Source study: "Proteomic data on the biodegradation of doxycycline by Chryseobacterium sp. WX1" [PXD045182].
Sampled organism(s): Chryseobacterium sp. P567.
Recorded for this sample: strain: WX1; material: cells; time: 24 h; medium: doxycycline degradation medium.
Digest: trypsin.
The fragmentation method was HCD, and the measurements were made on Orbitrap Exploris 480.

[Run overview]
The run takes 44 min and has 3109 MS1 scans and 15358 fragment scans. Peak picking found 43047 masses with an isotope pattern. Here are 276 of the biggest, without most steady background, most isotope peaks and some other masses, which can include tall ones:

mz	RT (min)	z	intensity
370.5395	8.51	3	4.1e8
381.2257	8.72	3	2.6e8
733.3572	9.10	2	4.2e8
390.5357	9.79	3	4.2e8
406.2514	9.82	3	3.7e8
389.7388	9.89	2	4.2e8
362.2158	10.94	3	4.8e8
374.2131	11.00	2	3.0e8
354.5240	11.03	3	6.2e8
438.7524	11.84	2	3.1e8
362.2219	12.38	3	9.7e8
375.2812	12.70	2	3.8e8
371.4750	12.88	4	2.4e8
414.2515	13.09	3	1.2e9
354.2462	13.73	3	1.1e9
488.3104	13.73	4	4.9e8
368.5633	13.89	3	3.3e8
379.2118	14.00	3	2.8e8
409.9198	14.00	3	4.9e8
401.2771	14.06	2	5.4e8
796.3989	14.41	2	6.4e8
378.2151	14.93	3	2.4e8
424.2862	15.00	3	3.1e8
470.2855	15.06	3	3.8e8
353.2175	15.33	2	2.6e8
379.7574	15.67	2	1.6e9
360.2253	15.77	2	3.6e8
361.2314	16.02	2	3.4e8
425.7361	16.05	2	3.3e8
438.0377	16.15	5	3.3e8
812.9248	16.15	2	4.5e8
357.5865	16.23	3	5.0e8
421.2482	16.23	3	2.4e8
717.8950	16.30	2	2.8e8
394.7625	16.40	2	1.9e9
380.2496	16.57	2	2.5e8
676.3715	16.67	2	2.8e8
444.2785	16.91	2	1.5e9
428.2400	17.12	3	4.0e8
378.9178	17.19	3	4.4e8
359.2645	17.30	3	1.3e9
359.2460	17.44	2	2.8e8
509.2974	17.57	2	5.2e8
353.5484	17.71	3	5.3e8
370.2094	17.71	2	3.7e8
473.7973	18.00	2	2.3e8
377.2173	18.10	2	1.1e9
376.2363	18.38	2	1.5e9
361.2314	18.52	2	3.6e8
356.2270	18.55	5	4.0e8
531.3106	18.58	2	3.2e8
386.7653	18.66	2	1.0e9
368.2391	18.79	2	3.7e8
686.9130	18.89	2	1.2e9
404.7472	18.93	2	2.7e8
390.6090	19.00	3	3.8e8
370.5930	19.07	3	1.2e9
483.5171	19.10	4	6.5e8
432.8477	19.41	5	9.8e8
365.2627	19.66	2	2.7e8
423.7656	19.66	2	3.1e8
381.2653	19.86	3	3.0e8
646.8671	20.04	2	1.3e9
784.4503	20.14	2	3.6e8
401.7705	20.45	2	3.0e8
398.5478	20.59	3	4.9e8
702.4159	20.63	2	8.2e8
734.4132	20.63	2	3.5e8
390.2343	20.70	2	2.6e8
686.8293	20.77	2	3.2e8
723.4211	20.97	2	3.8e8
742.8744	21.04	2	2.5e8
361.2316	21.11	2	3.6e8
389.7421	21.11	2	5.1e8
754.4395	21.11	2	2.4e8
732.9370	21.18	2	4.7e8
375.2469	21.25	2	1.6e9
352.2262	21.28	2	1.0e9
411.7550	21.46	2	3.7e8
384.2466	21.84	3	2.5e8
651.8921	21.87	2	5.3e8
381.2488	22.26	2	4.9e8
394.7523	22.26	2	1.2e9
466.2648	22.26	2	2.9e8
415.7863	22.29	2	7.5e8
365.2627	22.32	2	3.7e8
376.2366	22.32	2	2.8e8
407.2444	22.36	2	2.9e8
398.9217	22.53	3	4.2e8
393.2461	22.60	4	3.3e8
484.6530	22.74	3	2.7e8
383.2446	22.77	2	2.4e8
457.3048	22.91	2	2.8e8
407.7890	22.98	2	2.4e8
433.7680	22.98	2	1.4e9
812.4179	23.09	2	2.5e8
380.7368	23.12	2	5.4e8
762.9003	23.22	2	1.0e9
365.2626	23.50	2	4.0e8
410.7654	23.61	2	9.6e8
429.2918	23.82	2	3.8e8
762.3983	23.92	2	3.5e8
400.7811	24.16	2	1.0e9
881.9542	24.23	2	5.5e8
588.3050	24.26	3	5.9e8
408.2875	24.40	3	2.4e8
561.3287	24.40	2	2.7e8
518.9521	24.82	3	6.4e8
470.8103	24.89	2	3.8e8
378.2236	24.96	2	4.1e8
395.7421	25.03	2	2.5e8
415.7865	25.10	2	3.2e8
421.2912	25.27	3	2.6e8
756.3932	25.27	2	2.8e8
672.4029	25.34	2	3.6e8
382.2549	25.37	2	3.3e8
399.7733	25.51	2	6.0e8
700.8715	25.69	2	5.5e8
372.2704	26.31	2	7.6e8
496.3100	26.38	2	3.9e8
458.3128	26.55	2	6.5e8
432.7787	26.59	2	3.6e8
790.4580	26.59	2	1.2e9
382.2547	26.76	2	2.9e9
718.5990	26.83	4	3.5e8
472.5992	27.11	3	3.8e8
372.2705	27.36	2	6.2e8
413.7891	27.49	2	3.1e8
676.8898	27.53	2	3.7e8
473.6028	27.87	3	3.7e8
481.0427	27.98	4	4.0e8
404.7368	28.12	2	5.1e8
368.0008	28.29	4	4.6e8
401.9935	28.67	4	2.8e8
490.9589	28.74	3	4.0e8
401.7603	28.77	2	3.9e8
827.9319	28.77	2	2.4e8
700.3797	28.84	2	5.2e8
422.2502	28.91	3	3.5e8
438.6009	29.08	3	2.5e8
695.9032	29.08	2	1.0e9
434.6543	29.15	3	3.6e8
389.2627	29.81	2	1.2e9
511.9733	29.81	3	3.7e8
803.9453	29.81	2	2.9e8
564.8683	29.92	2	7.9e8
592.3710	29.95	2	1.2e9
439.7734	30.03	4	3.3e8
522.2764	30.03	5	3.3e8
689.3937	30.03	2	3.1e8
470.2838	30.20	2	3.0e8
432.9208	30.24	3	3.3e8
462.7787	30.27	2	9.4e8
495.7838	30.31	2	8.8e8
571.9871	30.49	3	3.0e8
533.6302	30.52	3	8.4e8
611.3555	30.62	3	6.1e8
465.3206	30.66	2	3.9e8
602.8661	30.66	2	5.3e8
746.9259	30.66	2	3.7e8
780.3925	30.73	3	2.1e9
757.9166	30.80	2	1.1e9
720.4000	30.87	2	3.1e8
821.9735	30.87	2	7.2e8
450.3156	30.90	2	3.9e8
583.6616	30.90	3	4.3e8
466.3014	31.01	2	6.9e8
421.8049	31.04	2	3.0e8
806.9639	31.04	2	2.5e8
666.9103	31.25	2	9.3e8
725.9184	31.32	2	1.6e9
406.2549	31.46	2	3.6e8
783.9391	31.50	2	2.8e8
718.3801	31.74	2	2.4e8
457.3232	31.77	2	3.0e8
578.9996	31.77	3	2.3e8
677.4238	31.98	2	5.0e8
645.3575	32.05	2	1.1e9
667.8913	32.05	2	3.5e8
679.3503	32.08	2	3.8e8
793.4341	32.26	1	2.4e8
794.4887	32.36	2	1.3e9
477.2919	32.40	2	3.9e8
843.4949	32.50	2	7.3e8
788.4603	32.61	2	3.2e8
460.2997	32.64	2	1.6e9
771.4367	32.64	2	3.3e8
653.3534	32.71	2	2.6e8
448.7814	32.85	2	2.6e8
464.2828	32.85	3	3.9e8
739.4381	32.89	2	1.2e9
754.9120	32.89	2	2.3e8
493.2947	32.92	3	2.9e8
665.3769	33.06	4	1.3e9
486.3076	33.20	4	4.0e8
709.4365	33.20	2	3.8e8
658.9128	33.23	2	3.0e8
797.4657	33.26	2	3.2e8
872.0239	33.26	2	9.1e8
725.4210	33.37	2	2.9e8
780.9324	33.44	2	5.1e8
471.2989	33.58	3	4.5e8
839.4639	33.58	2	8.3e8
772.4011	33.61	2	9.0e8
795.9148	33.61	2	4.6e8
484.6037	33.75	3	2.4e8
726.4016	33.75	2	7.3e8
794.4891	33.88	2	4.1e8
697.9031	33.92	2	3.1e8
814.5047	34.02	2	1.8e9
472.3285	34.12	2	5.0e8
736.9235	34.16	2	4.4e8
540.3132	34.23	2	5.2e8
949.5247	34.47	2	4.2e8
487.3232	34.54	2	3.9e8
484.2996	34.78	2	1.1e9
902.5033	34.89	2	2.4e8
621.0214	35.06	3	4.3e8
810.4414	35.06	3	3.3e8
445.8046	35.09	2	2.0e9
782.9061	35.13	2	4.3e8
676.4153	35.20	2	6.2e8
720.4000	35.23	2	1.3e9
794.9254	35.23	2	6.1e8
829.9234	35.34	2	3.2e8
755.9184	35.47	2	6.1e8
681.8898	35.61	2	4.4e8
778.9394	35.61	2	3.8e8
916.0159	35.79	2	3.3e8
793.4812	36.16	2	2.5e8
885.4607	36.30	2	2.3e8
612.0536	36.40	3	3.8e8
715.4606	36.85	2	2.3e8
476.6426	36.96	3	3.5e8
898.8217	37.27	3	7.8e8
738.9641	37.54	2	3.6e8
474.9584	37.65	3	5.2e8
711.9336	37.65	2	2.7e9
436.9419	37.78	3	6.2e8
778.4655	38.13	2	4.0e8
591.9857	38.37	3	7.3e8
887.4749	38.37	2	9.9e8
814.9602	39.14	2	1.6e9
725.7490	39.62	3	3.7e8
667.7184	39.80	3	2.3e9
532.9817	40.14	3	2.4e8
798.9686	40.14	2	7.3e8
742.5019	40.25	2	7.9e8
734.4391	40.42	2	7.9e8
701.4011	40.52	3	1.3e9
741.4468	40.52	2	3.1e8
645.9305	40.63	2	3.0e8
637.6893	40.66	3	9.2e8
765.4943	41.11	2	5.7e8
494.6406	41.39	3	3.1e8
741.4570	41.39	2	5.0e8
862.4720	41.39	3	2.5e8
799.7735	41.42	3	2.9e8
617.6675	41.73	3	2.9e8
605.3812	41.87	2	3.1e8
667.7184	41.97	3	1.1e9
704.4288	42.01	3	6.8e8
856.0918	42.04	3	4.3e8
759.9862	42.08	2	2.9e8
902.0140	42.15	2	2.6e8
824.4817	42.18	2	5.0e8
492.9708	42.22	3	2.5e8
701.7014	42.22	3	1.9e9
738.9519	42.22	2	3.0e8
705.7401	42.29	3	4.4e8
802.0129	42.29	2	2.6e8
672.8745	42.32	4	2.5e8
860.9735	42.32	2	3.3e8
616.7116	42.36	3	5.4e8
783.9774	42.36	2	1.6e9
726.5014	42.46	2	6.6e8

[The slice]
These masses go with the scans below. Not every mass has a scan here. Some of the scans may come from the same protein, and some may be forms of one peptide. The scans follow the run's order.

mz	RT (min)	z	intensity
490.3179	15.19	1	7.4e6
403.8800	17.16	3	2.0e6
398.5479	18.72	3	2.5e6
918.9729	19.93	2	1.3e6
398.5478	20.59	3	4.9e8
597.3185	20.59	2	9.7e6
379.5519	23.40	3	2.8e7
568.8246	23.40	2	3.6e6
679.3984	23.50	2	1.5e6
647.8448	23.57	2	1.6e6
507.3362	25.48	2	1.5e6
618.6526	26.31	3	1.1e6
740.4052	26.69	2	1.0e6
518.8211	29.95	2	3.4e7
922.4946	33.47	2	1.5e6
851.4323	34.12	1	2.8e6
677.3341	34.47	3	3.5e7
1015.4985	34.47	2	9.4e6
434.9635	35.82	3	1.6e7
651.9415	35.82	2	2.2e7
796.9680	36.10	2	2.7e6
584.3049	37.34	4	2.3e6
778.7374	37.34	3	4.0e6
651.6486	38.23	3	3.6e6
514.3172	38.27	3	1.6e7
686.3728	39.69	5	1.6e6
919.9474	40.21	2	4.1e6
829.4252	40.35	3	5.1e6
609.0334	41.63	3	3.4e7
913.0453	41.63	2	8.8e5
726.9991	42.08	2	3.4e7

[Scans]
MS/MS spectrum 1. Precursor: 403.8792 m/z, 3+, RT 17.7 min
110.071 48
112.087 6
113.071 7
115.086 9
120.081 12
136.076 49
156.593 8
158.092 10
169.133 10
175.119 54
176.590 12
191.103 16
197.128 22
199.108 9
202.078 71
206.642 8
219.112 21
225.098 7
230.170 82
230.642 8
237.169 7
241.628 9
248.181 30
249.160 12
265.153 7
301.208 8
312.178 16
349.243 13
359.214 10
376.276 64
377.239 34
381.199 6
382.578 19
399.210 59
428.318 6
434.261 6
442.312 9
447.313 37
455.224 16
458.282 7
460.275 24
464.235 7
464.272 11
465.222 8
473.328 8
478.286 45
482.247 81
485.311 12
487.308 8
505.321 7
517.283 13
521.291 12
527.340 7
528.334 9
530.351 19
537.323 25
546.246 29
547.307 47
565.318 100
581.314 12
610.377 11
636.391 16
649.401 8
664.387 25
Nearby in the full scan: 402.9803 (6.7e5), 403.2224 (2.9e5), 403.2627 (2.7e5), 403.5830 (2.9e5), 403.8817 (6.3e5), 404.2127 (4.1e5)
Peak annotations: 175.119 (y1 +R), 312.178 (y2 +H), 156.593 (y2^2), 399.210 (y3 +S), 546.246 (y4 +M[+15.9949]), 377.239 (b1 +[+229.1629]-F), 478.286 (b2 +T), 565.318 (b3 +S), 664.387 (b4 +V), 158.092 (y1-17), 381.199 (y3-18), 191.103 (y3-18^2), 482.247 (y4-64), 581.314 (y5-64), 460.275 (b2-18), 547.307 (b3-18), 349.243 (a1), 537.323 (a3), 636.391 (a4), 225.098 (int. SH), 110.071 (H immonium), 112.087 (R-17 immonium), 120.081 (F immonium), 230.170 (whole tag)
Putative peptide: [+229.1629]-FTSVM[+15.9949]SHR (confidence 99%)

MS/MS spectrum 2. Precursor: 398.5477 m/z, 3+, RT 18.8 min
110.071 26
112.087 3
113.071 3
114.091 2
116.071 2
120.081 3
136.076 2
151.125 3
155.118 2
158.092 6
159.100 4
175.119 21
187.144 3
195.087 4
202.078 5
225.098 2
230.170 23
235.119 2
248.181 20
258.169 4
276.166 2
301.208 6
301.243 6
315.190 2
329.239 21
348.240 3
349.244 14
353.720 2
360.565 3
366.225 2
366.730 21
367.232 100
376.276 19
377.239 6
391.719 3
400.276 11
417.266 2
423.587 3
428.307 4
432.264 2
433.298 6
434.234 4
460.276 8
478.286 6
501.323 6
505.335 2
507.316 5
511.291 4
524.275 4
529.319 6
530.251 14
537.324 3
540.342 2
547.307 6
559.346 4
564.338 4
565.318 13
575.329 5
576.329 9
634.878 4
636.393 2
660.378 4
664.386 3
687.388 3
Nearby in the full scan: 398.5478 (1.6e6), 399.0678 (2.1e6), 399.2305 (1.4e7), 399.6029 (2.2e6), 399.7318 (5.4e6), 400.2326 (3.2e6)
Compared with scan 1, this peptide measures about 15.99 Da lighter. Shared peaks include scan 1's b1, b2, b3, b4 and y1. Shifted by that mass: scan 1's y4 to 530.251.
Peak annotations: 175.119 (y1 +R), 530.251 (y4 +MSH), 377.239 (b1 +[+229.1629]-F), 478.286 (b2 +T), 565.318 (b3 +S), 664.386 (b4 +V), 158.092 (y1-17), 460.276 (b2-18), 547.307 (b3-18), 349.244 (a1), 537.324 (a3), 636.393 (a4), 110.071 (H immonium), 112.087 (R-17 immonium), 120.081 (F immonium), 230.170 (whole tag)
Putative peptide: [+229.1629]-FTSVMSHR (confidence 95%)

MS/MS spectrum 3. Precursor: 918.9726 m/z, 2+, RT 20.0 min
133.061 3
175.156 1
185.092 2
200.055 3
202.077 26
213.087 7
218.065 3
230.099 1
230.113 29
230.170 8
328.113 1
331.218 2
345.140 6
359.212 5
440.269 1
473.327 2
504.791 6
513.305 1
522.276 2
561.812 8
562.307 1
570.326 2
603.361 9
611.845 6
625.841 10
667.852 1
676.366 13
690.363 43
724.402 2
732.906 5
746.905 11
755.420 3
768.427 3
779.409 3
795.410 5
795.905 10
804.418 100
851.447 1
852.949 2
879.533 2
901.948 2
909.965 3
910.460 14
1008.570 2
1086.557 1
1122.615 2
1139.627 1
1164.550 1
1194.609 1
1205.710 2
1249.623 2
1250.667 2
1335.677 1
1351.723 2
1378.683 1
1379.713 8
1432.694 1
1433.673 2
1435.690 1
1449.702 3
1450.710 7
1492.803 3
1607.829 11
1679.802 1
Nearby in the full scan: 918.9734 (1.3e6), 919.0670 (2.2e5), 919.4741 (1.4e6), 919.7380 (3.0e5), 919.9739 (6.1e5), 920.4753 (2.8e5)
Peak annotations: 133.061 (y1 +N), 230.113 (y2 +P), 345.140 (y3 +D), 359.212 (b1 +[+229.1629]-E), 522.276 (b2 +Y), 879.533 (b3 +K[+229.1629]), 1008.570 (b4 +E), 1122.615 (b5 +N), 561.812 (b5^2), 1250.667 (b6 +Q), 625.841 (b6^2), 1379.713 (b7 +E), 690.363 (b7^2), 1492.803 (b8 +L), 746.905 (b8^2), 1607.829 (b9 +D), 804.418 (b9^2), 852.949 (b10^2 +P), 213.087 (y2-17), 328.113 (y3-17), 795.410 (b9-18^2), 795.905 (b9-17^2), 331.218 (a1), 1351.723 (a7), 909.965 (precursor-18^2), 910.460 (precursor-17^2), 230.170 (whole tag)
Putative peptide: [+229.1629]-EYK[+229.1629]ENQELDPN (confidence 99%)

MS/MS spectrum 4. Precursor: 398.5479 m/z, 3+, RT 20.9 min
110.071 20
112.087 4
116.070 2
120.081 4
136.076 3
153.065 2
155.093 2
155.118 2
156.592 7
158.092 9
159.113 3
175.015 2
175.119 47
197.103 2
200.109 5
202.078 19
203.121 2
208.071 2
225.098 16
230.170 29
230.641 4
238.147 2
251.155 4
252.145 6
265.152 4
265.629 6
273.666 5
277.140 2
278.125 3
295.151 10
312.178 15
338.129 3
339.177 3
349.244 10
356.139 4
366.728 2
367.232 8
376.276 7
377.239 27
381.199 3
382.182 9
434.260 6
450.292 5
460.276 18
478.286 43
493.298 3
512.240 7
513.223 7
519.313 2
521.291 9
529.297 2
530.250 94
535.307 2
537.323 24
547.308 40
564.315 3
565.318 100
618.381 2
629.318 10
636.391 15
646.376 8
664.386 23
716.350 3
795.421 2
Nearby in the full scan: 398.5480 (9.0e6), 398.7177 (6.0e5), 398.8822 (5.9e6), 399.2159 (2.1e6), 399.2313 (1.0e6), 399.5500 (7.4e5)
The same precursor as scan 2, but 2 min later. Recurring here: scan 2's b1, b2, b3, b4, y1 and y4.
Peak annotations: 175.119 (y1 +R), 312.178 (y2 +H), 156.592 (y2^2), 200.109 (y3^2 +S), 530.250 (y4 +M), 265.629 (y4^2), 629.318 (y5 +V), 716.350 (y6 +S), 377.239 (b1 +[+229.1629]-F), 478.286 (b2 +T), 565.318 (b3 +S), 664.386 (b4 +V), 795.421 (b5 +M), 158.092 (y1-17), 295.151 (y2-17), 381.199 (y3-18), 382.182 (y3-17), 512.240 (y4-18), 513.223 (y4-17), 460.276 (b2-18), 547.308 (b3-18), 646.376 (b4-18), 349.244 (a1), 450.292 (a2), 537.323 (a3), 636.391 (a4), 197.103 (int. SH-28), 225.098 (int. SH), 338.129 (int. MSH-18), 356.139 (int. MSH), 110.071 (H immonium), 112.087 (R-17 immonium), 120.081 (F immonium), 230.170 (whole tag)
Putative peptide: [+229.1629]-FTSVMSHR (confidence 99%)

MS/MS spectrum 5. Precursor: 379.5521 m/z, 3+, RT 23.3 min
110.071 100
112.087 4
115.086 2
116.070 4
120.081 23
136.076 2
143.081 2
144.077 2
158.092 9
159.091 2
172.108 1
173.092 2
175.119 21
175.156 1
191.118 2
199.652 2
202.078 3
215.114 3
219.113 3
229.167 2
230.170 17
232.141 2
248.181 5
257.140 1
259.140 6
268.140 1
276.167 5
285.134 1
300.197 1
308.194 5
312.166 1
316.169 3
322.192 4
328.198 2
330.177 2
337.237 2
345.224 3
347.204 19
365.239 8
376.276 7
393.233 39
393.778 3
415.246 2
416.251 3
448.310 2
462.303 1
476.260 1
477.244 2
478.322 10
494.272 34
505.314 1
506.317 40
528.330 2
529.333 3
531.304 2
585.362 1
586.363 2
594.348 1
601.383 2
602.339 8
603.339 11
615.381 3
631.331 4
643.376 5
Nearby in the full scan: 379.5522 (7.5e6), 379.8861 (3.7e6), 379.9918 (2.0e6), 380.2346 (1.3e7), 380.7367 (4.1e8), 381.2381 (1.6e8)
Peak annotations: 175.119 (y1 +R), 276.167 (y2 +T), 347.204 (y3 +A), 494.272 (y4 +F), 631.331 (y5 +H), 316.169 (y5^2), 393.233 (b1 +[+229.1629]-Y), 506.317 (b2 +L), 643.376 (b3 +H), 322.192 (b3^2), 158.092 (y1-17), 259.140 (y2-17), 330.177 (y3-17), 476.260 (y4-18), 477.244 (y4-17), 365.239 (a1), 478.322 (a2), 615.381 (a3), 173.092 (int. AT), 191.118 (int. FA-28), 219.113 (int. FA), 257.140 (int. HF-28), 285.134 (int. HF), 110.071 (H immonium), 112.087 (R-17 immonium), 120.081 (F immonium), 136.076 (Y immonium), 230.170 (whole tag)
Putative peptide: [+229.1629]-YLHFATR (confidence 99%)

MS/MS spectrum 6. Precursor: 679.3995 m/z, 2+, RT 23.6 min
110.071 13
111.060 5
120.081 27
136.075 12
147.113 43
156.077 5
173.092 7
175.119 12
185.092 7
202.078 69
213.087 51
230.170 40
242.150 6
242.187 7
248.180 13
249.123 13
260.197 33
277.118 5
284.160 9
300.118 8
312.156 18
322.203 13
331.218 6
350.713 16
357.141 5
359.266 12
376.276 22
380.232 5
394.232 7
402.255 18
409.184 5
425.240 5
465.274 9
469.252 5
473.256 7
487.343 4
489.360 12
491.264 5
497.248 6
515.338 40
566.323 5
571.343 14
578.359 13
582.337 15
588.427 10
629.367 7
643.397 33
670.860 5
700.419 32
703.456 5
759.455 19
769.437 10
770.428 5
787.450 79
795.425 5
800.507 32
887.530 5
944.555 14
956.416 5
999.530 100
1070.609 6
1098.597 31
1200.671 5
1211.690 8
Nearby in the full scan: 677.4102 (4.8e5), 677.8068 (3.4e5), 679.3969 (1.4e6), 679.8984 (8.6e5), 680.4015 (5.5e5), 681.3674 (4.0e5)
Peak annotations: 376.276 (y1 +K[+229.1629]), 489.360 (y2 +L), 588.427 (y3 +V), 703.456 (y4 +D), 800.507 (y5 +P), 944.555 (y7 +GS), 173.092 (b2 +TA), 230.170 (whole tag)
Putative peptide: TAIQGSPDVLK[+229.1629] (confidence 90%)

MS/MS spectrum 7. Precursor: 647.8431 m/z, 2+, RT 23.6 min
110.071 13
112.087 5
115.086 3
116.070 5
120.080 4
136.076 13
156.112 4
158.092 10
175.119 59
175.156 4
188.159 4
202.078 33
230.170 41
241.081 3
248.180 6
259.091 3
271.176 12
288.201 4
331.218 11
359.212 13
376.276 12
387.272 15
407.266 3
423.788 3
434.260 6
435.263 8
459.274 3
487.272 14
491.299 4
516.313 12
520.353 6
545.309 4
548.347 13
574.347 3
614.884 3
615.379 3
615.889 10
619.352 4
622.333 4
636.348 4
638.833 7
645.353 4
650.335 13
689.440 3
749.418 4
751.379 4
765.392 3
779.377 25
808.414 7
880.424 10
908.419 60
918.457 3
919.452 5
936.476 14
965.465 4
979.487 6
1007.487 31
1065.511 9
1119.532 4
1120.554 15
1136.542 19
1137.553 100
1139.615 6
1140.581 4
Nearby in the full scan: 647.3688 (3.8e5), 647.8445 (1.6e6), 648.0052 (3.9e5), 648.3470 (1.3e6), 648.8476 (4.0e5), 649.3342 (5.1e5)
Peak annotations: 175.119 (y1 +R), 288.201 (y2 +L), 387.272 (y3 +V), 516.313 (y4 +E), 645.353 (y5 +E), 808.414 (y6 +Y), 936.476 (y7 +Q), 359.212 (b1 +[+229.1629]-Q[+0.9840]), 487.272 (b2 +Q), 650.335 (b3 +Y), 779.377 (b4 +E), 908.419 (b5 +E), 1007.487 (b6 +V), 158.092 (y1-17), 271.176 (y2-17), 919.452 (y7-17), 331.218 (a1), 459.274 (a2), 622.333 (a3), 751.379 (a4), 880.424 (a5), 979.487 (a6), 638.833 (precursor-18^2), 241.081 (int. EE-18), 259.091 (int. EE), 112.087 (R-17 immonium), 136.076 (Y immonium), 230.170 (whole tag)
Putative peptide: [+229.1629]-Q[+0.9840]QYEEVLR (confidence 99%)

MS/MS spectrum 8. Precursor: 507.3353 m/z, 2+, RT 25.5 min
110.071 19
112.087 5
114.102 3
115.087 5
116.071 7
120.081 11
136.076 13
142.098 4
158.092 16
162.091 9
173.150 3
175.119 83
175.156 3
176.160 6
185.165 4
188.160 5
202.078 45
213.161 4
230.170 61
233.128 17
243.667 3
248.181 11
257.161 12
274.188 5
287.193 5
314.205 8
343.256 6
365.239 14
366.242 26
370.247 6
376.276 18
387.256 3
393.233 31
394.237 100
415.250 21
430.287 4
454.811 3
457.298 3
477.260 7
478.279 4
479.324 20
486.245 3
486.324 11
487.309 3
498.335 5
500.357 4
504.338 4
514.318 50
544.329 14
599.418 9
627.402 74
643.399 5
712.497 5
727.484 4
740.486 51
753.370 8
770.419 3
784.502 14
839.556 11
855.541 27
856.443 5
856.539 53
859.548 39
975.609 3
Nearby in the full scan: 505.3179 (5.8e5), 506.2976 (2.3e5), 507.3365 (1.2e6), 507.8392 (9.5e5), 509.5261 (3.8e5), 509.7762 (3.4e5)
Peak annotations: 175.119 (y1 +R), 274.188 (y2 +V), 500.357 (y4 +LL), 599.418 (y5 +V), 727.484 (y6 +Q), 287.193 (b1 +[+229.1629]-G), 415.250 (b2 +Q), 514.318 (b3 +V), 627.402 (b4 +L), 740.486 (b5 +L), 839.556 (b6 +V), 158.092 (y1-17), 257.161 (y2-17), 370.247 (y3-17), 387.256 (a2), 486.324 (a3), 498.335 (precursor-18^2), 112.087 (R-17 immonium), 230.170 (whole tag)
Putative peptide: [+229.1629]-GQVLLVR (confidence 45%); [+229.1629]-GQVILVR (confidence 45%)
I/L variants: identical fragment masses.

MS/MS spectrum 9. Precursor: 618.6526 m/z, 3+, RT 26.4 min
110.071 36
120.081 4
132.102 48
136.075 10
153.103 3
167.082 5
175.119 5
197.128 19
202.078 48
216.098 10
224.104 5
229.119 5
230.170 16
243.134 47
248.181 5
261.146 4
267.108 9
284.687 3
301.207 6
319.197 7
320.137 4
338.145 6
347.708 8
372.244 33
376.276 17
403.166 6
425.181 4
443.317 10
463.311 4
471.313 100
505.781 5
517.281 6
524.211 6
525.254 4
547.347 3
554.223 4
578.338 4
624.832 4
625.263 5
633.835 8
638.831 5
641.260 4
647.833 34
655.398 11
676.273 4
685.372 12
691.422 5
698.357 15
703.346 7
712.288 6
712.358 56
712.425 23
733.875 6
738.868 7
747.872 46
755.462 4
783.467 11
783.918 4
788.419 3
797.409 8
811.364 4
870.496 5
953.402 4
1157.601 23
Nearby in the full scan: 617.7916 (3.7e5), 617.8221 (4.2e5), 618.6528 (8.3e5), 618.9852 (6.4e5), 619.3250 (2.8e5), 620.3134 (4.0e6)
Peak annotations: 132.102 (y1 +L), 261.146 (y2 +E), 301.207 (b1 +[+229.1629]-A), 372.244 (b2 +A), 471.313 (b3 +V), 655.398 (b5 +PS), 712.425 (b6 +G), 870.496 (b8 +AS), 1157.601 (b11 +TGE), 647.833 (b12^2 +H), 712.358 (b13^2 +E), 747.872 (b14^2 +A), 797.409 (b15^2 +V), 243.134 (y2-18), 638.831 (b12-18^2), 703.346 (b13-18^2), 738.868 (b14-18^2), 443.317 (a3), 197.128 (int. VP), 216.098 (int. SGA), 229.119 (int. VE), 267.108 (int. EH), 320.137 (int. HEA-18), 338.145 (int. HEA), 425.181 (int. TGEH), 110.071 (H immonium), 230.170 (whole tag)
Putative peptide: [+229.1629]-AAVPSGASTGEHEAVEL (confidence 99%)

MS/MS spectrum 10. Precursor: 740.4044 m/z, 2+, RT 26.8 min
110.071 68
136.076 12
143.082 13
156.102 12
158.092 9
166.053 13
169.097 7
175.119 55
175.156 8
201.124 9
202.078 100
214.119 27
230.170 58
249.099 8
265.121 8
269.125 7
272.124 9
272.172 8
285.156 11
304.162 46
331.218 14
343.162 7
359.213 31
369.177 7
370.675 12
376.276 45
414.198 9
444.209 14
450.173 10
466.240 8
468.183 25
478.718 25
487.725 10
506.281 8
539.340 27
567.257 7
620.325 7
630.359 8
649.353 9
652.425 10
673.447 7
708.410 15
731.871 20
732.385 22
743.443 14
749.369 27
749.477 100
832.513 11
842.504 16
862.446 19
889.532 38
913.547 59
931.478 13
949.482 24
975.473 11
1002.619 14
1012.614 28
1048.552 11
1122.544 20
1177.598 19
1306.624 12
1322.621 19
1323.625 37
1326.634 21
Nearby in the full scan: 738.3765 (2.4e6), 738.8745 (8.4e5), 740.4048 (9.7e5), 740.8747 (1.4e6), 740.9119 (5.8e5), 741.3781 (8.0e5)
Peak annotations: 376.276 (y1 +K[+229.1629]), 539.340 (y2 +Y), 652.425 (y3 +L), 749.477 (y4 +P), 143.082 (b2 +AA), 214.119 (b3 +A), 285.156 (b4 +A), 414.198 (b5 +E), 832.513 (y5-64), 889.532 (y6-64), 1002.619 (y7-64), 708.410 (precursor-64^2), 136.076 (Y immonium), 230.170 (whole tag)
Putative peptide: AAAAELGM[+15.9949]PLYK[+229.1629] (confidence 99%)

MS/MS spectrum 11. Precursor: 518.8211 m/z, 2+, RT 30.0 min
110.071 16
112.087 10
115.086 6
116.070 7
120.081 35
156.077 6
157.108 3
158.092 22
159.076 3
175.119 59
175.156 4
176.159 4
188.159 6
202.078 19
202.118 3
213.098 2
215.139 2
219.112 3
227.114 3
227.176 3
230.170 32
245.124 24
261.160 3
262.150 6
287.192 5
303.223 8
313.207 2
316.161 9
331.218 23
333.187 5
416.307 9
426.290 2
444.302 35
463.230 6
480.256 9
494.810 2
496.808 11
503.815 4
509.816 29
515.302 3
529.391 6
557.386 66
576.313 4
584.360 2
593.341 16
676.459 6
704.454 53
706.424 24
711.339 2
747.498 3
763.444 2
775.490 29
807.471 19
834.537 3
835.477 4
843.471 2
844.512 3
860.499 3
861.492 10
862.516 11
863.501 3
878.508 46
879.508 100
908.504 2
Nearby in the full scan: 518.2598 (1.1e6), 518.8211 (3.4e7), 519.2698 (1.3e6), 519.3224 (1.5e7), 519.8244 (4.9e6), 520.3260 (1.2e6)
Peak annotations: 175.119 (y1 +R), 262.150 (y2 +S), 333.187 (y3 +A), 480.256 (y4 +F), 593.341 (y5 +L), 706.424 (y6 +I), 331.218 (b1 +[+229.1629]-T), 444.302 (b2 +I), 557.386 (b3 +L), 704.454 (b4 +F), 775.490 (b5 +A), 862.516 (b6 +S), 157.108 (y1-18), 158.092 (y1-17), 245.124 (y2-17), 316.161 (y3-17), 463.230 (y4-17), 576.313 (y5-17), 426.290 (b2-18), 844.512 (b6-18), 303.223 (a1), 416.307 (a2), 529.391 (a3), 676.459 (a4), 747.498 (a5), 509.816 (precursor-18^2), 159.076 (int. AS), 219.112 (int. FA), 227.176 (int. IL), 261.160 (int. LF), 112.087 (R-17 immonium), 120.081 (F immonium), 230.170 (whole tag)
Putative peptide: [+229.1629]-TILFASR (confidence 99%)

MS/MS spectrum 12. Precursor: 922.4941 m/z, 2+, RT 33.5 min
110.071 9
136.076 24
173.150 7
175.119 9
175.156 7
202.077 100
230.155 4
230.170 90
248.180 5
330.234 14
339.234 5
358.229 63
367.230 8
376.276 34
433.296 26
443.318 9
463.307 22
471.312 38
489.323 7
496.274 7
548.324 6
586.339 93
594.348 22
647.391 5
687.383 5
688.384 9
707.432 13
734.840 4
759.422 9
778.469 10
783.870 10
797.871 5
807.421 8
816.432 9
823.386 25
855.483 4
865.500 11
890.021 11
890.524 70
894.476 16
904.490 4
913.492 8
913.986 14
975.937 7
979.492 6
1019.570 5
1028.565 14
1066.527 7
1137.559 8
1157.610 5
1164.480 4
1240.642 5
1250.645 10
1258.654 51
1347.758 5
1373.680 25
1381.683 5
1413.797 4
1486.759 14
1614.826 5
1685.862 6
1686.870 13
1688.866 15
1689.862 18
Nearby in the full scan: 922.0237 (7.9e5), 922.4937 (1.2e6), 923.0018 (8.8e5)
Peak annotations: 376.276 (y1 +K[+229.1629]), 463.307 (y2 +S), 594.348 (y3 +M), 707.432 (y4 +L), 778.469 (y5 +A), 865.500 (y6 +S), 1028.565 (y7 +Y), 1157.610 (y8 +E), 1258.654 (y9 +T), 1373.680 (y10 +N[+0.9840]), 1486.759 (y11 +I), 358.229 (b1 +[+229.1629]-Q), 471.312 (b2 +I), 586.339 (b3 +N[+0.9840]), 687.383 (b4 +T), 816.432 (b5 +E), 979.492 (b6 +Y), 1066.527 (b7 +S), 1137.559 (b8 +A), 1250.645 (b9 +L), 1381.683 (b10 +M), 1240.642 (y9-18), 330.234 (a1), 443.318 (a2), 913.492 (precursor-18^2), 913.986 (precursor-17^2), 136.076 (Y immonium), 230.170 (whole tag)
Putative peptide: [+229.1629]-QIN[+0.9840]TEYSALMSK[+229.1629] (confidence 99%)

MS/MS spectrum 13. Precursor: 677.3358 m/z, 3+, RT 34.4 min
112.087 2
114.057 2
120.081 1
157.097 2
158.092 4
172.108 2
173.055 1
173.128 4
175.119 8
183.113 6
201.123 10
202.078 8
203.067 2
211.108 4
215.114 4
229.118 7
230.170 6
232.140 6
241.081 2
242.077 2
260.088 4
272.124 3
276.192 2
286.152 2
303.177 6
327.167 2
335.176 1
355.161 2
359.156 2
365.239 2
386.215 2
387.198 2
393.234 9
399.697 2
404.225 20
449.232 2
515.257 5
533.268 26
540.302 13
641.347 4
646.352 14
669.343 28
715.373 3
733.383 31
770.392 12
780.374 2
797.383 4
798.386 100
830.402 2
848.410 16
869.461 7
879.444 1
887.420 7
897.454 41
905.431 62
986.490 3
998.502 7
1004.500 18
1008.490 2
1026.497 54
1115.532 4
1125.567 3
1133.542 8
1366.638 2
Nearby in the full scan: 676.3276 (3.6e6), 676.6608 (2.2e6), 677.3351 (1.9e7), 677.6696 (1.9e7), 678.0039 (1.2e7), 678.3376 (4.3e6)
Peak annotations: 175.119 (y1 +R), 232.140 (y2 +G), 303.177 (y3 +A), 404.225 (y4 +T), 533.268 (y5 +E), 646.352 (y6 +L), 733.383 (y7 +S), 848.410 (y8 +D), 905.431 (y9 +G), 1004.500 (y10 +V), 1133.542 (y11 +E), 393.234 (b1 +[+229.1629]-Y), 540.302 (b2 +F), 669.343 (b3 +E), 798.386 (b4 +E), 897.454 (b5 +V), 1026.497 (b6 +E), 1125.567 (b7 +V), 158.092 (y1-17), 215.114 (y2-17), 286.152 (y3-17), 386.215 (y4-18), 387.198 (y4-17), 515.257 (y5-18), 715.373 (y7-18), 830.402 (y8-18), 887.420 (y9-18), 986.490 (y10-18), 1115.532 (y11-18), 780.374 (b4-18), 879.444 (b5-18), 1008.490 (b6-18), 1366.638 (b10-18), 365.239 (a1), 641.347 (a3), 770.392 (a4), 869.461 (a5), 998.502 (a6), 157.097 (int. VG), 173.055 (int. GD), 173.128 (int. SL-28), 183.113 (int. SL-18), 201.123 (int. SL), 203.067 (int. DS), 211.108 (int. EV-18), 229.118 (int. EV), 242.077 (int. GDS-18), 260.088 (int. GDS), 272.124 (int. VGD), 359.156 (int. VGDS), 112.087 (R-17 immonium), 120.081 (F immonium), 230.170 (whole tag)
Putative peptide: [+229.1629]-YFEEVEVGDSLETAGR (confidence 99%)

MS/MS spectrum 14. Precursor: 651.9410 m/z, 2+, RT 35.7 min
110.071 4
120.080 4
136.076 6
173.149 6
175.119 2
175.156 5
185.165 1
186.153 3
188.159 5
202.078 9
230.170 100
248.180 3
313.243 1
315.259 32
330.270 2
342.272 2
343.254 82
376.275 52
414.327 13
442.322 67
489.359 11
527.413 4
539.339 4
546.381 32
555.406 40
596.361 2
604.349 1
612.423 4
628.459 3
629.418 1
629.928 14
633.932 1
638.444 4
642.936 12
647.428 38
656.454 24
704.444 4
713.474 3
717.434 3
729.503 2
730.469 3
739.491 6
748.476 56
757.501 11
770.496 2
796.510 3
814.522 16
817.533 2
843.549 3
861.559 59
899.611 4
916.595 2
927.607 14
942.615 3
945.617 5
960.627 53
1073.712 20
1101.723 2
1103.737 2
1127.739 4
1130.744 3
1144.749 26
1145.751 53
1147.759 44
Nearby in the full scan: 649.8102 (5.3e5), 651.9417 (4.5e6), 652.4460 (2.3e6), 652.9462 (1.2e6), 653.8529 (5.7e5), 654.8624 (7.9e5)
Peak annotations: 376.275 (y1 +K[+229.1629]), 489.359 (y2 +L), 546.381 (y3 +G), 647.428 (y4 +T), 748.476 (y5 +T), 861.559 (y6 +L), 960.627 (y7 +V), 343.254 (b1 +[+229.1629]-L), 442.322 (b2 +V), 555.406 (b3 +L), 656.454 (b4 +T), 757.501 (b5 +T), 814.522 (b6 +G), 927.607 (b7 +L), 629.418 (y4-18), 730.469 (y5-18), 843.549 (y6-18), 942.615 (y7-18), 638.444 (b4-18), 739.491 (b5-18), 796.510 (b6-18), 315.259 (a1), 414.327 (a2), 527.413 (a3), 628.459 (a4), 729.503 (a5), 899.611 (a7), 642.936 (precursor-18^2), 230.170 (whole tag)
Putative peptide: [+229.1629]-LVLTTGLK[+229.1629] (confidence 99%)

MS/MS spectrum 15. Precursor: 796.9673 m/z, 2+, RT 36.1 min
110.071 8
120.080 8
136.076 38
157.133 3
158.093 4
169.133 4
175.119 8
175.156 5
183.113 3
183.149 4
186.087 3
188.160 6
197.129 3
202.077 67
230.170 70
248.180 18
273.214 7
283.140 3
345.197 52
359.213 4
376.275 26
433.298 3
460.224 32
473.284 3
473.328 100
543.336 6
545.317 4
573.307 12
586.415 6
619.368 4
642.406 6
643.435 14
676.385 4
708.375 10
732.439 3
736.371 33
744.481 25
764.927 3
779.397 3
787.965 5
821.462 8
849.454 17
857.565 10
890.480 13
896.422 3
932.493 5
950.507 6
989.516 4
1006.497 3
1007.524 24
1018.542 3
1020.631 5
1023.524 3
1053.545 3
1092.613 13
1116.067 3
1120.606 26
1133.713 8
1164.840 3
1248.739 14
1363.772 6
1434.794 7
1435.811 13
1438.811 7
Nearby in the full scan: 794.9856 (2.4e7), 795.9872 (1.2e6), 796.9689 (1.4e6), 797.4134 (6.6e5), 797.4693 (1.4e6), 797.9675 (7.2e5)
Peak annotations: 376.275 (y1 +K[+229.1629]), 473.328 (y2 +P), 586.415 (y3 +L), 643.435 (y4 +G), 744.481 (y5 +T), 857.565 (y6 +L), 1020.631 (y7 +Y), 1133.713 (y8 +L), 1248.739 (y9 +D), 345.197 (b1 +[+229.1629]-N[+0.9840]), 460.224 (b2 +D), 573.307 (b3 +L), 736.371 (b4 +Y), 849.454 (b5 +L), 950.507 (b6 +T), 1007.524 (b7 +G), 1120.606 (b8 +L), 932.493 (b6-18), 989.516 (b7-18), 545.317 (a3), 708.375 (a4), 821.462 (a5), 1092.613 (a8), 787.965 (precursor-18^2), 136.076 (Y immonium), 230.170 (whole tag)
Putative peptide: [+229.1629]-N[+0.9840]DLYLTGLPK[+229.1629] (confidence 99%)

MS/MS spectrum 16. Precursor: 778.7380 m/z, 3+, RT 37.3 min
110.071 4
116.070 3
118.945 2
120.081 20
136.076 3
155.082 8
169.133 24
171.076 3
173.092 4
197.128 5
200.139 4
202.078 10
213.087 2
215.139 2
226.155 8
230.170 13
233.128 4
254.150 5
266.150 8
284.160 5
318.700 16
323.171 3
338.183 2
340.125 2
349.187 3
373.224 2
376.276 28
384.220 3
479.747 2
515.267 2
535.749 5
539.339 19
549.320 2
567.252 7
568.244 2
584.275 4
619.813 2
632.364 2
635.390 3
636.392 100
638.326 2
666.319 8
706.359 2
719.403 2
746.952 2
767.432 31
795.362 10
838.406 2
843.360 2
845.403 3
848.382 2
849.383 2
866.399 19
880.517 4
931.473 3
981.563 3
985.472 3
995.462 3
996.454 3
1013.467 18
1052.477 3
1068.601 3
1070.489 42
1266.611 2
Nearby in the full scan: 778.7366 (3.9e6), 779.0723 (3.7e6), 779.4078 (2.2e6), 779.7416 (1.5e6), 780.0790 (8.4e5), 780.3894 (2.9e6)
Peak annotations: 376.276 (y1 +K[+229.1629]), 539.339 (y2 +Y), 636.392 (y3 +P), 318.700 (y3^2), 767.432 (y4 +M), 384.220 (y4^2), 880.517 (y5 +L), 981.563 (y6 +T), 1068.601 (y7 +S), 567.252 (b5), 666.319 (b6 +V), 795.362 (b7 +E), 866.399 (b8 +A), 1013.467 (b9 +F), 1070.489 (b10 +G), 535.749 (b10^2), 584.275 (b11^2 +P), 1266.611 (b12 +V), 848.382 (b8-18), 995.462 (b9-18), 1052.477 (b10-18), 200.139 (a2), 638.326 (a6), 838.406 (a8), 985.472 (a9), 155.082 (int. GP), 169.133 (int. PV-28), 197.128 (int. PV), 215.139 (int. TL), 254.150 (int. GPV), 266.150 (int. PVS-18), 284.160 (int. PVS), 338.183 (int. ISH), 340.125 (int. SHD), 110.071 (H immonium), 120.081 (F immonium), 136.076 (Y immonium), 230.170 (whole tag), 849.383 (b8-18 iso1)
Putative peptide: NISHDVEAFGPVSTLMPYK[+229.1629] (confidence 99%)

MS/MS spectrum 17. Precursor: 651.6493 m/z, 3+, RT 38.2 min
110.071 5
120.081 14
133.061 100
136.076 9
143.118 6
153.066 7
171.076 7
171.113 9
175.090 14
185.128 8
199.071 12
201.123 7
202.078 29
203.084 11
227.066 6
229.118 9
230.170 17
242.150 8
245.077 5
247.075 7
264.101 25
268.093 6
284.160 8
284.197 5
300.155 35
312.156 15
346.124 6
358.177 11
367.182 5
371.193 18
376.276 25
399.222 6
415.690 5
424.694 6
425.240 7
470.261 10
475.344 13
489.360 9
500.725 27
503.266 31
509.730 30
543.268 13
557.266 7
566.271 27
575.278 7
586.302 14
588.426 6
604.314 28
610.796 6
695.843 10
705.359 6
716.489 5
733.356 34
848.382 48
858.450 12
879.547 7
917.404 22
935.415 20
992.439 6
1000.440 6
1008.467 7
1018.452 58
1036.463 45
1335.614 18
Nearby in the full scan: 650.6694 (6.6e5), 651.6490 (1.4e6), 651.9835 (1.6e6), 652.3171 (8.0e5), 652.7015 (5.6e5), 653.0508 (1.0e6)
Peak annotations: 133.061 (y1 +N), 264.101 (y2 +M), 503.266 (b3 +[+229.1629]-SGE), 604.314 (b4 +T), 733.356 (b5 +E), 848.382 (b6 +D), 935.415 (b7 +S), 1036.463 (b8 +T), 1335.614 (b11 +IAD), 247.075 (y2-17), 586.302 (b4-18), 917.404 (b7-18), 1018.452 (b8-18), 705.359 (a5), 1008.467 (a8), 143.118 (int. AV-28), 171.113 (int. AV), 175.090 (int. AM-28), 185.128 (int. IA), 201.123 (int. DL-28), 203.084 (int. AM), 227.066 (int. ED-18), 229.118 (int. DL), 242.150 (int. AVA), 245.077 (int. ED), 284.197 (int. LAV), 300.155 (int. IAD), 346.124 (int. TED), 371.193 (int. ADLA), 399.222 (int. DLAV), 230.170 (whole tag)
Putative peptide: [+229.1629]-SGETEDSTIADLAVAMN (confidence 98%)

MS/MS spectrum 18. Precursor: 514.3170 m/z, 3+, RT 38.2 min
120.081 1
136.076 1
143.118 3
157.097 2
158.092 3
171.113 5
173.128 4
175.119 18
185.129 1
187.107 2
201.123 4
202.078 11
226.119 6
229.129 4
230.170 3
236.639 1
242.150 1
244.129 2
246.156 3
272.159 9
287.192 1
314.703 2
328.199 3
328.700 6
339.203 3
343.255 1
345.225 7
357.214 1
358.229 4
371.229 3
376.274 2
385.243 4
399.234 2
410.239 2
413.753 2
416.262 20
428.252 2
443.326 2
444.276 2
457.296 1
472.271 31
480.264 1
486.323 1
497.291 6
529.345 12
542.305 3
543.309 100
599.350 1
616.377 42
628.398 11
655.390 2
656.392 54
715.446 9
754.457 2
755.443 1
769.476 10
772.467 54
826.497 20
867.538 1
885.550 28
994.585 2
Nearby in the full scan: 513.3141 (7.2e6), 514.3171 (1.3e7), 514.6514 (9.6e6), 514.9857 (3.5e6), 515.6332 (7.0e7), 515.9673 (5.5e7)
Peak annotations: 175.119 (y1 +R), 246.156 (y2 +A), 345.225 (y3 +V), 416.262 (y4 +A), 529.345 (y5 +L), 616.377 (y6 +S), 715.446 (y7 +V), 772.467 (y8 +G), 885.550 (y9 +L), 287.192 (b1 +[+229.1629]-G), 358.229 (b2 +A), 472.271 (b3 +N), 543.309 (b4 +A), 656.392 (b5 +I), 769.476 (b6 +L), 826.497 (b7 +G), 158.092 (y1-17), 229.129 (y2-17), 328.199 (y3-17), 399.234 (y4-17), 599.350 (y6-17), 754.457 (y8-18), 755.443 (y8-17), 867.538 (y9-18), 994.585 (b9-18), 444.276 (a3), 628.398 (a5), 143.118 (int. LG-28), 157.097 (int. GV), 171.113 (int. LG), 173.128 (int. SL-28), 185.129 (int. AI), 187.107 (int. VS), 201.123 (int. SL), 226.119 (int. GVS-18), 242.150 (int. AVA), 244.129 (int. GVS), 272.159 (int. SLA), 357.214 (int. LGVS), 371.229 (int. VSLA), 230.170 (whole tag)
Putative peptide: [+229.1629]-GANAILGVSLAVAR (confidence 99%)

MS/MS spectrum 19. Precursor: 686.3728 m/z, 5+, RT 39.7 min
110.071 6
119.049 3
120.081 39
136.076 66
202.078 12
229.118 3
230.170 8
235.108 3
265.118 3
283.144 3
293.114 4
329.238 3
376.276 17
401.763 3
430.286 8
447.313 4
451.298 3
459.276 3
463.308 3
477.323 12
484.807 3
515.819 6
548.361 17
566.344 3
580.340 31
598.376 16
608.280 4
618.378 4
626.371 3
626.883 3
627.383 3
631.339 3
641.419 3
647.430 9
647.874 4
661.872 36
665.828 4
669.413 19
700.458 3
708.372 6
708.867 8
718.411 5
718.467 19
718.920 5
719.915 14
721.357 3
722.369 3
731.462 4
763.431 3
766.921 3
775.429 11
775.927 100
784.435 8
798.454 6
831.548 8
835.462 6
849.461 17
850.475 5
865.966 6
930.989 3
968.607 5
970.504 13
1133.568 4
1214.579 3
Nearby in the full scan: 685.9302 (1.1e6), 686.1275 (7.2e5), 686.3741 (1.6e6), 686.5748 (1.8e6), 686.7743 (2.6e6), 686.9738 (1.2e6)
Peak annotations: 376.276 (y1 +K[+229.1629]), 477.323 (y2 +T), 548.361 (y3 +A), 647.430 (y4 +V), 718.467 (y5 +A), 831.548 (y6 +I), 968.607 (y7 +H), 484.807 (y7^2), 598.376 (y9^2 +VQ), 626.883 (y10^2 +G), 719.915 (y12^2 +GE), 784.435 (y13^2 +E), 865.966 (y14^2 +Y), 401.763 (b3^2 +[+229.1629]-K[+229.1629]SQ), 451.298 (b4^2 +V), 515.819 (b5^2 +E), 580.340 (b6^2 +E), 661.872 (b7^2 +Y), 718.411 (b8^2 +L), 775.927 (b9^2 +D), 849.461 (b10^2 +F), 930.989 (b11^2 +Y), 700.458 (y5-18), 775.429 (y13-18^2), 766.921 (b9-18^2), 229.118 (int. VE), 265.118 (int. EY-28), 293.114 (int. EY), 110.071 (H immonium), 120.081 (F immonium), 136.076 (Y immonium), 230.170 (whole tag), 627.383 (y10^2 iso1)
Putative peptide: [+229.1629]-K[+229.1629]SQVEEYLDFYEGEGVQHIAVATK[+229.1629] (confidence 99%)

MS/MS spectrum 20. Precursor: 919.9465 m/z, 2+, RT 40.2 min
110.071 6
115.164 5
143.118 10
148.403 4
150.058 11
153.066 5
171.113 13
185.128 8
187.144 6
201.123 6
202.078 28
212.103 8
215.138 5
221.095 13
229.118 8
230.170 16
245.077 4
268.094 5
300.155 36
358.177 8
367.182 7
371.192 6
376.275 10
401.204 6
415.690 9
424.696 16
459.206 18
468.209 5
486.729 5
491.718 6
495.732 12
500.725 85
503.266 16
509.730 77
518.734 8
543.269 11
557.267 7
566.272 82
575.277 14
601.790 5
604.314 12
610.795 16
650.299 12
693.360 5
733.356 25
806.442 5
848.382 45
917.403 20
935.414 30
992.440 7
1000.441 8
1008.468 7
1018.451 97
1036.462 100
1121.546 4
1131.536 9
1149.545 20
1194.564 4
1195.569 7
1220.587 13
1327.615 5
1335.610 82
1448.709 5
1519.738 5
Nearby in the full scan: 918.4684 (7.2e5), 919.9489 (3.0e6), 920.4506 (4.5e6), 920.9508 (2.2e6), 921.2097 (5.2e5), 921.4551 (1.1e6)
Relative to scan 17, this peptide measures about 114.05 Da lighter. Shared peaks include scan 17's b3, b4, b5, b6, b7, b8 and b11. Shifted by that mass: that scan's y2 to 150.058 (y1 here).
Peak annotations: 150.058 (y1 +M), 221.095 (y2 +A), 503.266 (b3 +[+229.1629]-SGE), 604.314 (b4 +T), 733.356 (b5 +E), 848.382 (b6 +D), 935.414 (b7 +S), 1036.462 (b8 +T), 1149.545 (b9 +I), 1220.587 (b10 +A), 1335.610 (b11 +D), 1519.738 (b13 +LA), 917.403 (b7-18), 1018.451 (b8-18), 1131.536 (b9-18), 1008.468 (a8), 1121.546 (a9), 143.118 (int. AV-28), 171.113 (int. AV), 185.128 (int. IA), 187.144 (int. TI-28), 201.123 (int. DL-28), 215.138 (int. TI), 229.118 (int. DL), 245.077 (int. ED), 300.155 (int. IAD), 371.192 (int. ADLA), 401.204 (int. TIAD), 230.170 (whole tag)
Putative peptide: [+229.1629]-SGETEDSTIADLAVAM (confidence 99%)

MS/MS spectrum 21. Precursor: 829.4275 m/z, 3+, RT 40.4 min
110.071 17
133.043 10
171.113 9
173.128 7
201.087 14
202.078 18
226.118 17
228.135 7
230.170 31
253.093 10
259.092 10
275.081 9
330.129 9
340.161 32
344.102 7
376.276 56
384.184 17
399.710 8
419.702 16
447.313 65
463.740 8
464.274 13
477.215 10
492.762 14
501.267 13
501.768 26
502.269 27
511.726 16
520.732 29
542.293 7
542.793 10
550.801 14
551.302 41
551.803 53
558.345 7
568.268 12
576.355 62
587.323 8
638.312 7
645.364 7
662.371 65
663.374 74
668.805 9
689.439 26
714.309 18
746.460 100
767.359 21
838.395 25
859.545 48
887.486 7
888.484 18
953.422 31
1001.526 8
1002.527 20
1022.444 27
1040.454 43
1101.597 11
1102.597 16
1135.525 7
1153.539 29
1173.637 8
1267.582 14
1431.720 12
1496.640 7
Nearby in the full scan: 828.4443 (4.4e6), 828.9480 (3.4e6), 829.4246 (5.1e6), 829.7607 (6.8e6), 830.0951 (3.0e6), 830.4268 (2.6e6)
Peak annotations: 376.276 (y1 +K[+229.1629]), 447.313 (y2 +A), 576.355 (y3 +E), 689.439 (y4 +L), 746.460 (y5 +G), 859.545 (y6 +L), 638.312 (b3 +[+229.1629]-FNM[+15.9949]), 767.359 (b4 +E), 838.395 (b5 +A), 953.422 (b6 +D), 1040.454 (b7 +S), 1153.539 (b8 +L), 1267.582 (b9 +N), 558.345 (y3-18), 1022.444 (b7-18), 1135.525 (b8-18), 1496.640 (b11-18), 171.113 (int. LG), 201.087 (int. EA), 228.135 (int. LN), 275.081 (int. NC[+57.0215]), 133.043 (C(cam) immonium), 230.170 (whole tag)
Putative peptide: [+229.1629]-FNM[+15.9949]EADSLNC[+57.0215]SILGLEAK[+229.1629] (confidence 99%)

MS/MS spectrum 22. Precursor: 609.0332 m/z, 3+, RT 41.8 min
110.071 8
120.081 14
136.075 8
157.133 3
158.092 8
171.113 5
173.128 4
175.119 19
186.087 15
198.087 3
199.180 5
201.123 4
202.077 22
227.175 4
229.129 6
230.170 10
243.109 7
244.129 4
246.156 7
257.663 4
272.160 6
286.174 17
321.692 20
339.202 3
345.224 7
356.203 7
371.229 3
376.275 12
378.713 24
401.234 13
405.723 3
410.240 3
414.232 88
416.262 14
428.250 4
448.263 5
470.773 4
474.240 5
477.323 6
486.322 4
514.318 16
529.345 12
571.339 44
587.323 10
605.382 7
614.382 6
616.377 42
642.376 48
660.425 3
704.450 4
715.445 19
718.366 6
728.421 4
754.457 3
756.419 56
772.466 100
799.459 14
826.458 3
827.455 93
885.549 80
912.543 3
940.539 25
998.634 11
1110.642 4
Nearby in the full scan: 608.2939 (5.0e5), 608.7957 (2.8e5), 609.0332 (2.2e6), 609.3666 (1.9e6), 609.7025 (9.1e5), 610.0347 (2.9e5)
Relative to scan 18, this peptide measures about 284.15 Da heavier. The peaks in common include that scan's y2, y3, y4, y5, y6, y7, y8 and y9. Shifted by that mass: that scan's b1 to 571.339 (b4 here), b2 to 642.376 (b5 here), b3 to 756.419 (b6 here), b4 to 827.455 (b7 here), b5 to 940.539 (b8 here).
Peak annotations: 175.119 (y1 +R), 246.156 (y2 +A), 345.224 (y3 +V), 416.262 (y4 +A), 529.345 (y5 +L), 616.377 (y6 +S), 715.445 (y7 +V), 772.466 (y8 +G), 885.549 (y9 +L), 998.634 (y10 +I), 401.234 (b2 +[+229.1629]-GN), 514.318 (b3 +L), 571.339 (b4 +G), 642.376 (b5 +A), 756.419 (b6 +N), 827.455 (b7 +A), 940.539 (b8 +I), 1110.642 (b10 +LG), 158.092 (y1-17), 229.129 (y2-17), 754.457 (y8-18), 486.322 (a3), 614.382 (a5), 728.421 (a6), 799.459 (a7), 912.543 (a8), 171.113 (int. LG), 173.128 (int. SL-28), 186.087 (int. AN), 199.180 (int. IL-28), 201.123 (int. SL), 227.175 (int. IL), 243.109 (int. GAN), 244.129 (int. GVS), 272.160 (int. SLA), 371.229 (int. VSLA), 230.170 (whole tag)
Putative peptide: [+229.1629]-GNLGANAILGVSLAVAR (confidence 99%)

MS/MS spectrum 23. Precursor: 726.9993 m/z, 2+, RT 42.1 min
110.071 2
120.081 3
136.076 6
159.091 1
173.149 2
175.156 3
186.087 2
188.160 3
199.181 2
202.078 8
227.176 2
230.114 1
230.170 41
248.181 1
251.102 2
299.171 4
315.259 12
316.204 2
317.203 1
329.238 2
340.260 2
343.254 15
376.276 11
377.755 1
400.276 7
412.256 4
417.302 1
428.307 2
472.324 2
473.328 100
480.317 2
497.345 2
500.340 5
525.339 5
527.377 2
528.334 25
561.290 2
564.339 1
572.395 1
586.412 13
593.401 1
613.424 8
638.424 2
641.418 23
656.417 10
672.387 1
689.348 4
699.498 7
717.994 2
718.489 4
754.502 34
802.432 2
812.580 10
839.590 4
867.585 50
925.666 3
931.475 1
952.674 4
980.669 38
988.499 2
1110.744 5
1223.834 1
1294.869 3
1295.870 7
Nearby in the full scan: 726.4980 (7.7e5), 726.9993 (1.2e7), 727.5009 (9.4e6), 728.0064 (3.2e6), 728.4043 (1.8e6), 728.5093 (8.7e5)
Peak annotations: 376.276 (y1 +K[+229.1629]), 473.328 (y2 +P), 586.412 (y3 +I), 699.498 (y4 +L), 812.580 (y5 +L), 925.666 (y6 +I), 1110.744 (y8 +GQ), 343.254 (b1 +[+229.1629]-I), 400.276 (b2 +G), 528.334 (b3 +Q), 641.418 (b4 +I), 754.502 (b5 +L), 867.585 (b6 +L), 980.669 (b7 +I), 315.259 (a1), 500.340 (a3), 613.424 (a4), 839.590 (a6), 952.674 (a7), 717.994 (precursor-18^2), 718.489 (precursor-17^2), 186.087 (int. GQ), 199.181 (int. IL-28), 227.176 (int. IL), 299.171 (int. GQI), 340.260 (int. ILL), 412.256 (int. GQIL), 230.170 (whole tag)
Putative peptide: [+229.1629]-IGQILLIPK[+229.1629] (confidence 50%); [+229.1629]-IGQILLLPK[+229.1629] (confidence 50%)
I/L variants: identical fragment masses.

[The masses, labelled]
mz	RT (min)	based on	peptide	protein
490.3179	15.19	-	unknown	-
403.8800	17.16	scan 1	[+229.1629]-FTSVM[+15.9949]SHR	eno
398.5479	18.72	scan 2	[+229.1629]-FTSVMSHR	eno
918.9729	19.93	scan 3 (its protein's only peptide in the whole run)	[+229.1629]-EYK[+229.1629]ENQELDPN	Outer membrane lipoprotein carrier protein LolA (A0A411DTT1) (rests on one peptide)
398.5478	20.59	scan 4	[+229.1629]-FTSVMSHR	eno
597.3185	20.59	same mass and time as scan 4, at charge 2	[+229.1629]-FTSVMSHR	eno
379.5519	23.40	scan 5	[+229.1629]-YLHFATR	Alkaline phosphatase family protein (A0A411DI81)
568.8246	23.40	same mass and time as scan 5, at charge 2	[+229.1629]-YLHFATR	Alkaline phosphatase family protein (A0A411DI81)
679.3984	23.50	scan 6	TAIQGSPDVLK[+229.1629]	paaZ
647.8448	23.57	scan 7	[+229.1629]-Q[+0.9840]QYEEVLR	paaZ
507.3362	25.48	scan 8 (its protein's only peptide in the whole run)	[+229.1629]-GQVLLVR (I or L uncertain)	RHS repeat-associated core domain-containing protein (A0A411DLI6) (rests on one peptide)
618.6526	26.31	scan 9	[+229.1629]-AAVPSGASTGEHEAVEL	eno
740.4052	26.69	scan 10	AAAAELGM[+15.9949]PLYK[+229.1629]	eno
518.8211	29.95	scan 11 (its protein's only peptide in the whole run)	[+229.1629]-TILFASR	Glycosyltransferase (A0A411DHW8) (rests on one peptide)
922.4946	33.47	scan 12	[+229.1629]-QIN[+0.9840]TEYSALMSK[+229.1629]	4-hydroxyphenylpyruvate dioxygenase (A0A0N0ZX11)
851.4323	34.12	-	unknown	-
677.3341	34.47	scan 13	[+229.1629]-YFEEVEVGDSLETAGR	paaZ
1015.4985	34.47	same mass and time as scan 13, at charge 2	[+229.1629]-YFEEVEVGDSLETAGR	paaZ
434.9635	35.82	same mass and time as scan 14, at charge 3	[+229.1629]-LVLTTGLK[+229.1629]	4-hydroxyphenylpyruvate dioxygenase (A0A0N0ZX11)
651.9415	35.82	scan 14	[+229.1629]-LVLTTGLK[+229.1629]	4-hydroxyphenylpyruvate dioxygenase (A0A0N0ZX11)
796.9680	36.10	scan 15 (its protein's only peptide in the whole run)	[+229.1629]-N[+0.9840]DLYLTGLPK[+229.1629]	Uncharacterized protein (A0AAJ1R7G7) (rests on one peptide)
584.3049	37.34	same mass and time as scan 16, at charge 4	NISHDVEAFGPVSTLMPYK[+229.1629]	paaZ
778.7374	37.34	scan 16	NISHDVEAFGPVSTLMPYK[+229.1629]	paaZ
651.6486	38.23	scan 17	[+229.1629]-SGETEDSTIADLAVAMN	eno
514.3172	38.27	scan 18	[+229.1629]-GANAILGVSLAVAR	eno
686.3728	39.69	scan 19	[+229.1629]-K[+229.1629]SQVEEYLDFYEGEGVQHIAVATK[+229.1629]	4-hydroxyphenylpyruvate dioxygenase (A0A0N0ZX11)
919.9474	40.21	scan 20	[+229.1629]-SGETEDSTIADLAVAM	eno
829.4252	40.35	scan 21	[+229.1629]-FNM[+15.9949]EADSLNC[+57.0215]SILGLEAK[+229.1629]	paaZ
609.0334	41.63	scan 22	[+229.1629]-GNLGANAILGVSLAVAR	eno
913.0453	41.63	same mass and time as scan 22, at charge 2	[+229.1629]-GNLGANAILGVSLAVAR	eno
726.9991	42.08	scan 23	[+229.1629]-IGQILLIPK[+229.1629] (I or L uncertain)	Alkaline phosphatase family protein (A0A411DI81)

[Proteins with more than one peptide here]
- Scans 1, 2, 4, 9, 10, 17, 18, 20 and 22: 7 peptides of Enolase (eno, A0A411DND6, Chryseobacterium indologenes). These scans cover residues 35-51, 103-131 and 362-386 of its 430 residues.
- Scans 5 and 23: 2 peptides of Alkaline phosphatase family protein (EU348_02420, A0A411DI81, Chryseobacterium indologenes). These scans cover residues 323-329 and 336-344 of its 427 residues.
- Scans 6, 7, 13, 16 and 21: 5 peptides of Phenylacetic acid degradation bifunctional protein PaaZ (paaZ, A0A411DSJ9, Chryseobacterium indologenes). These scans cover residues 253-270, 341-348, 392-410, 500-510 and 533-548 of its 831 residues.
- Scans 12, 14 and 19: 3 peptides of 4-hydroxyphenylpyruvate dioxygenase (AOB46_15950, A0A0N0ZX11, Chryseobacterium indologenes). These scans cover residues 72-79, 214-225 and 247-270 of its 376 residues.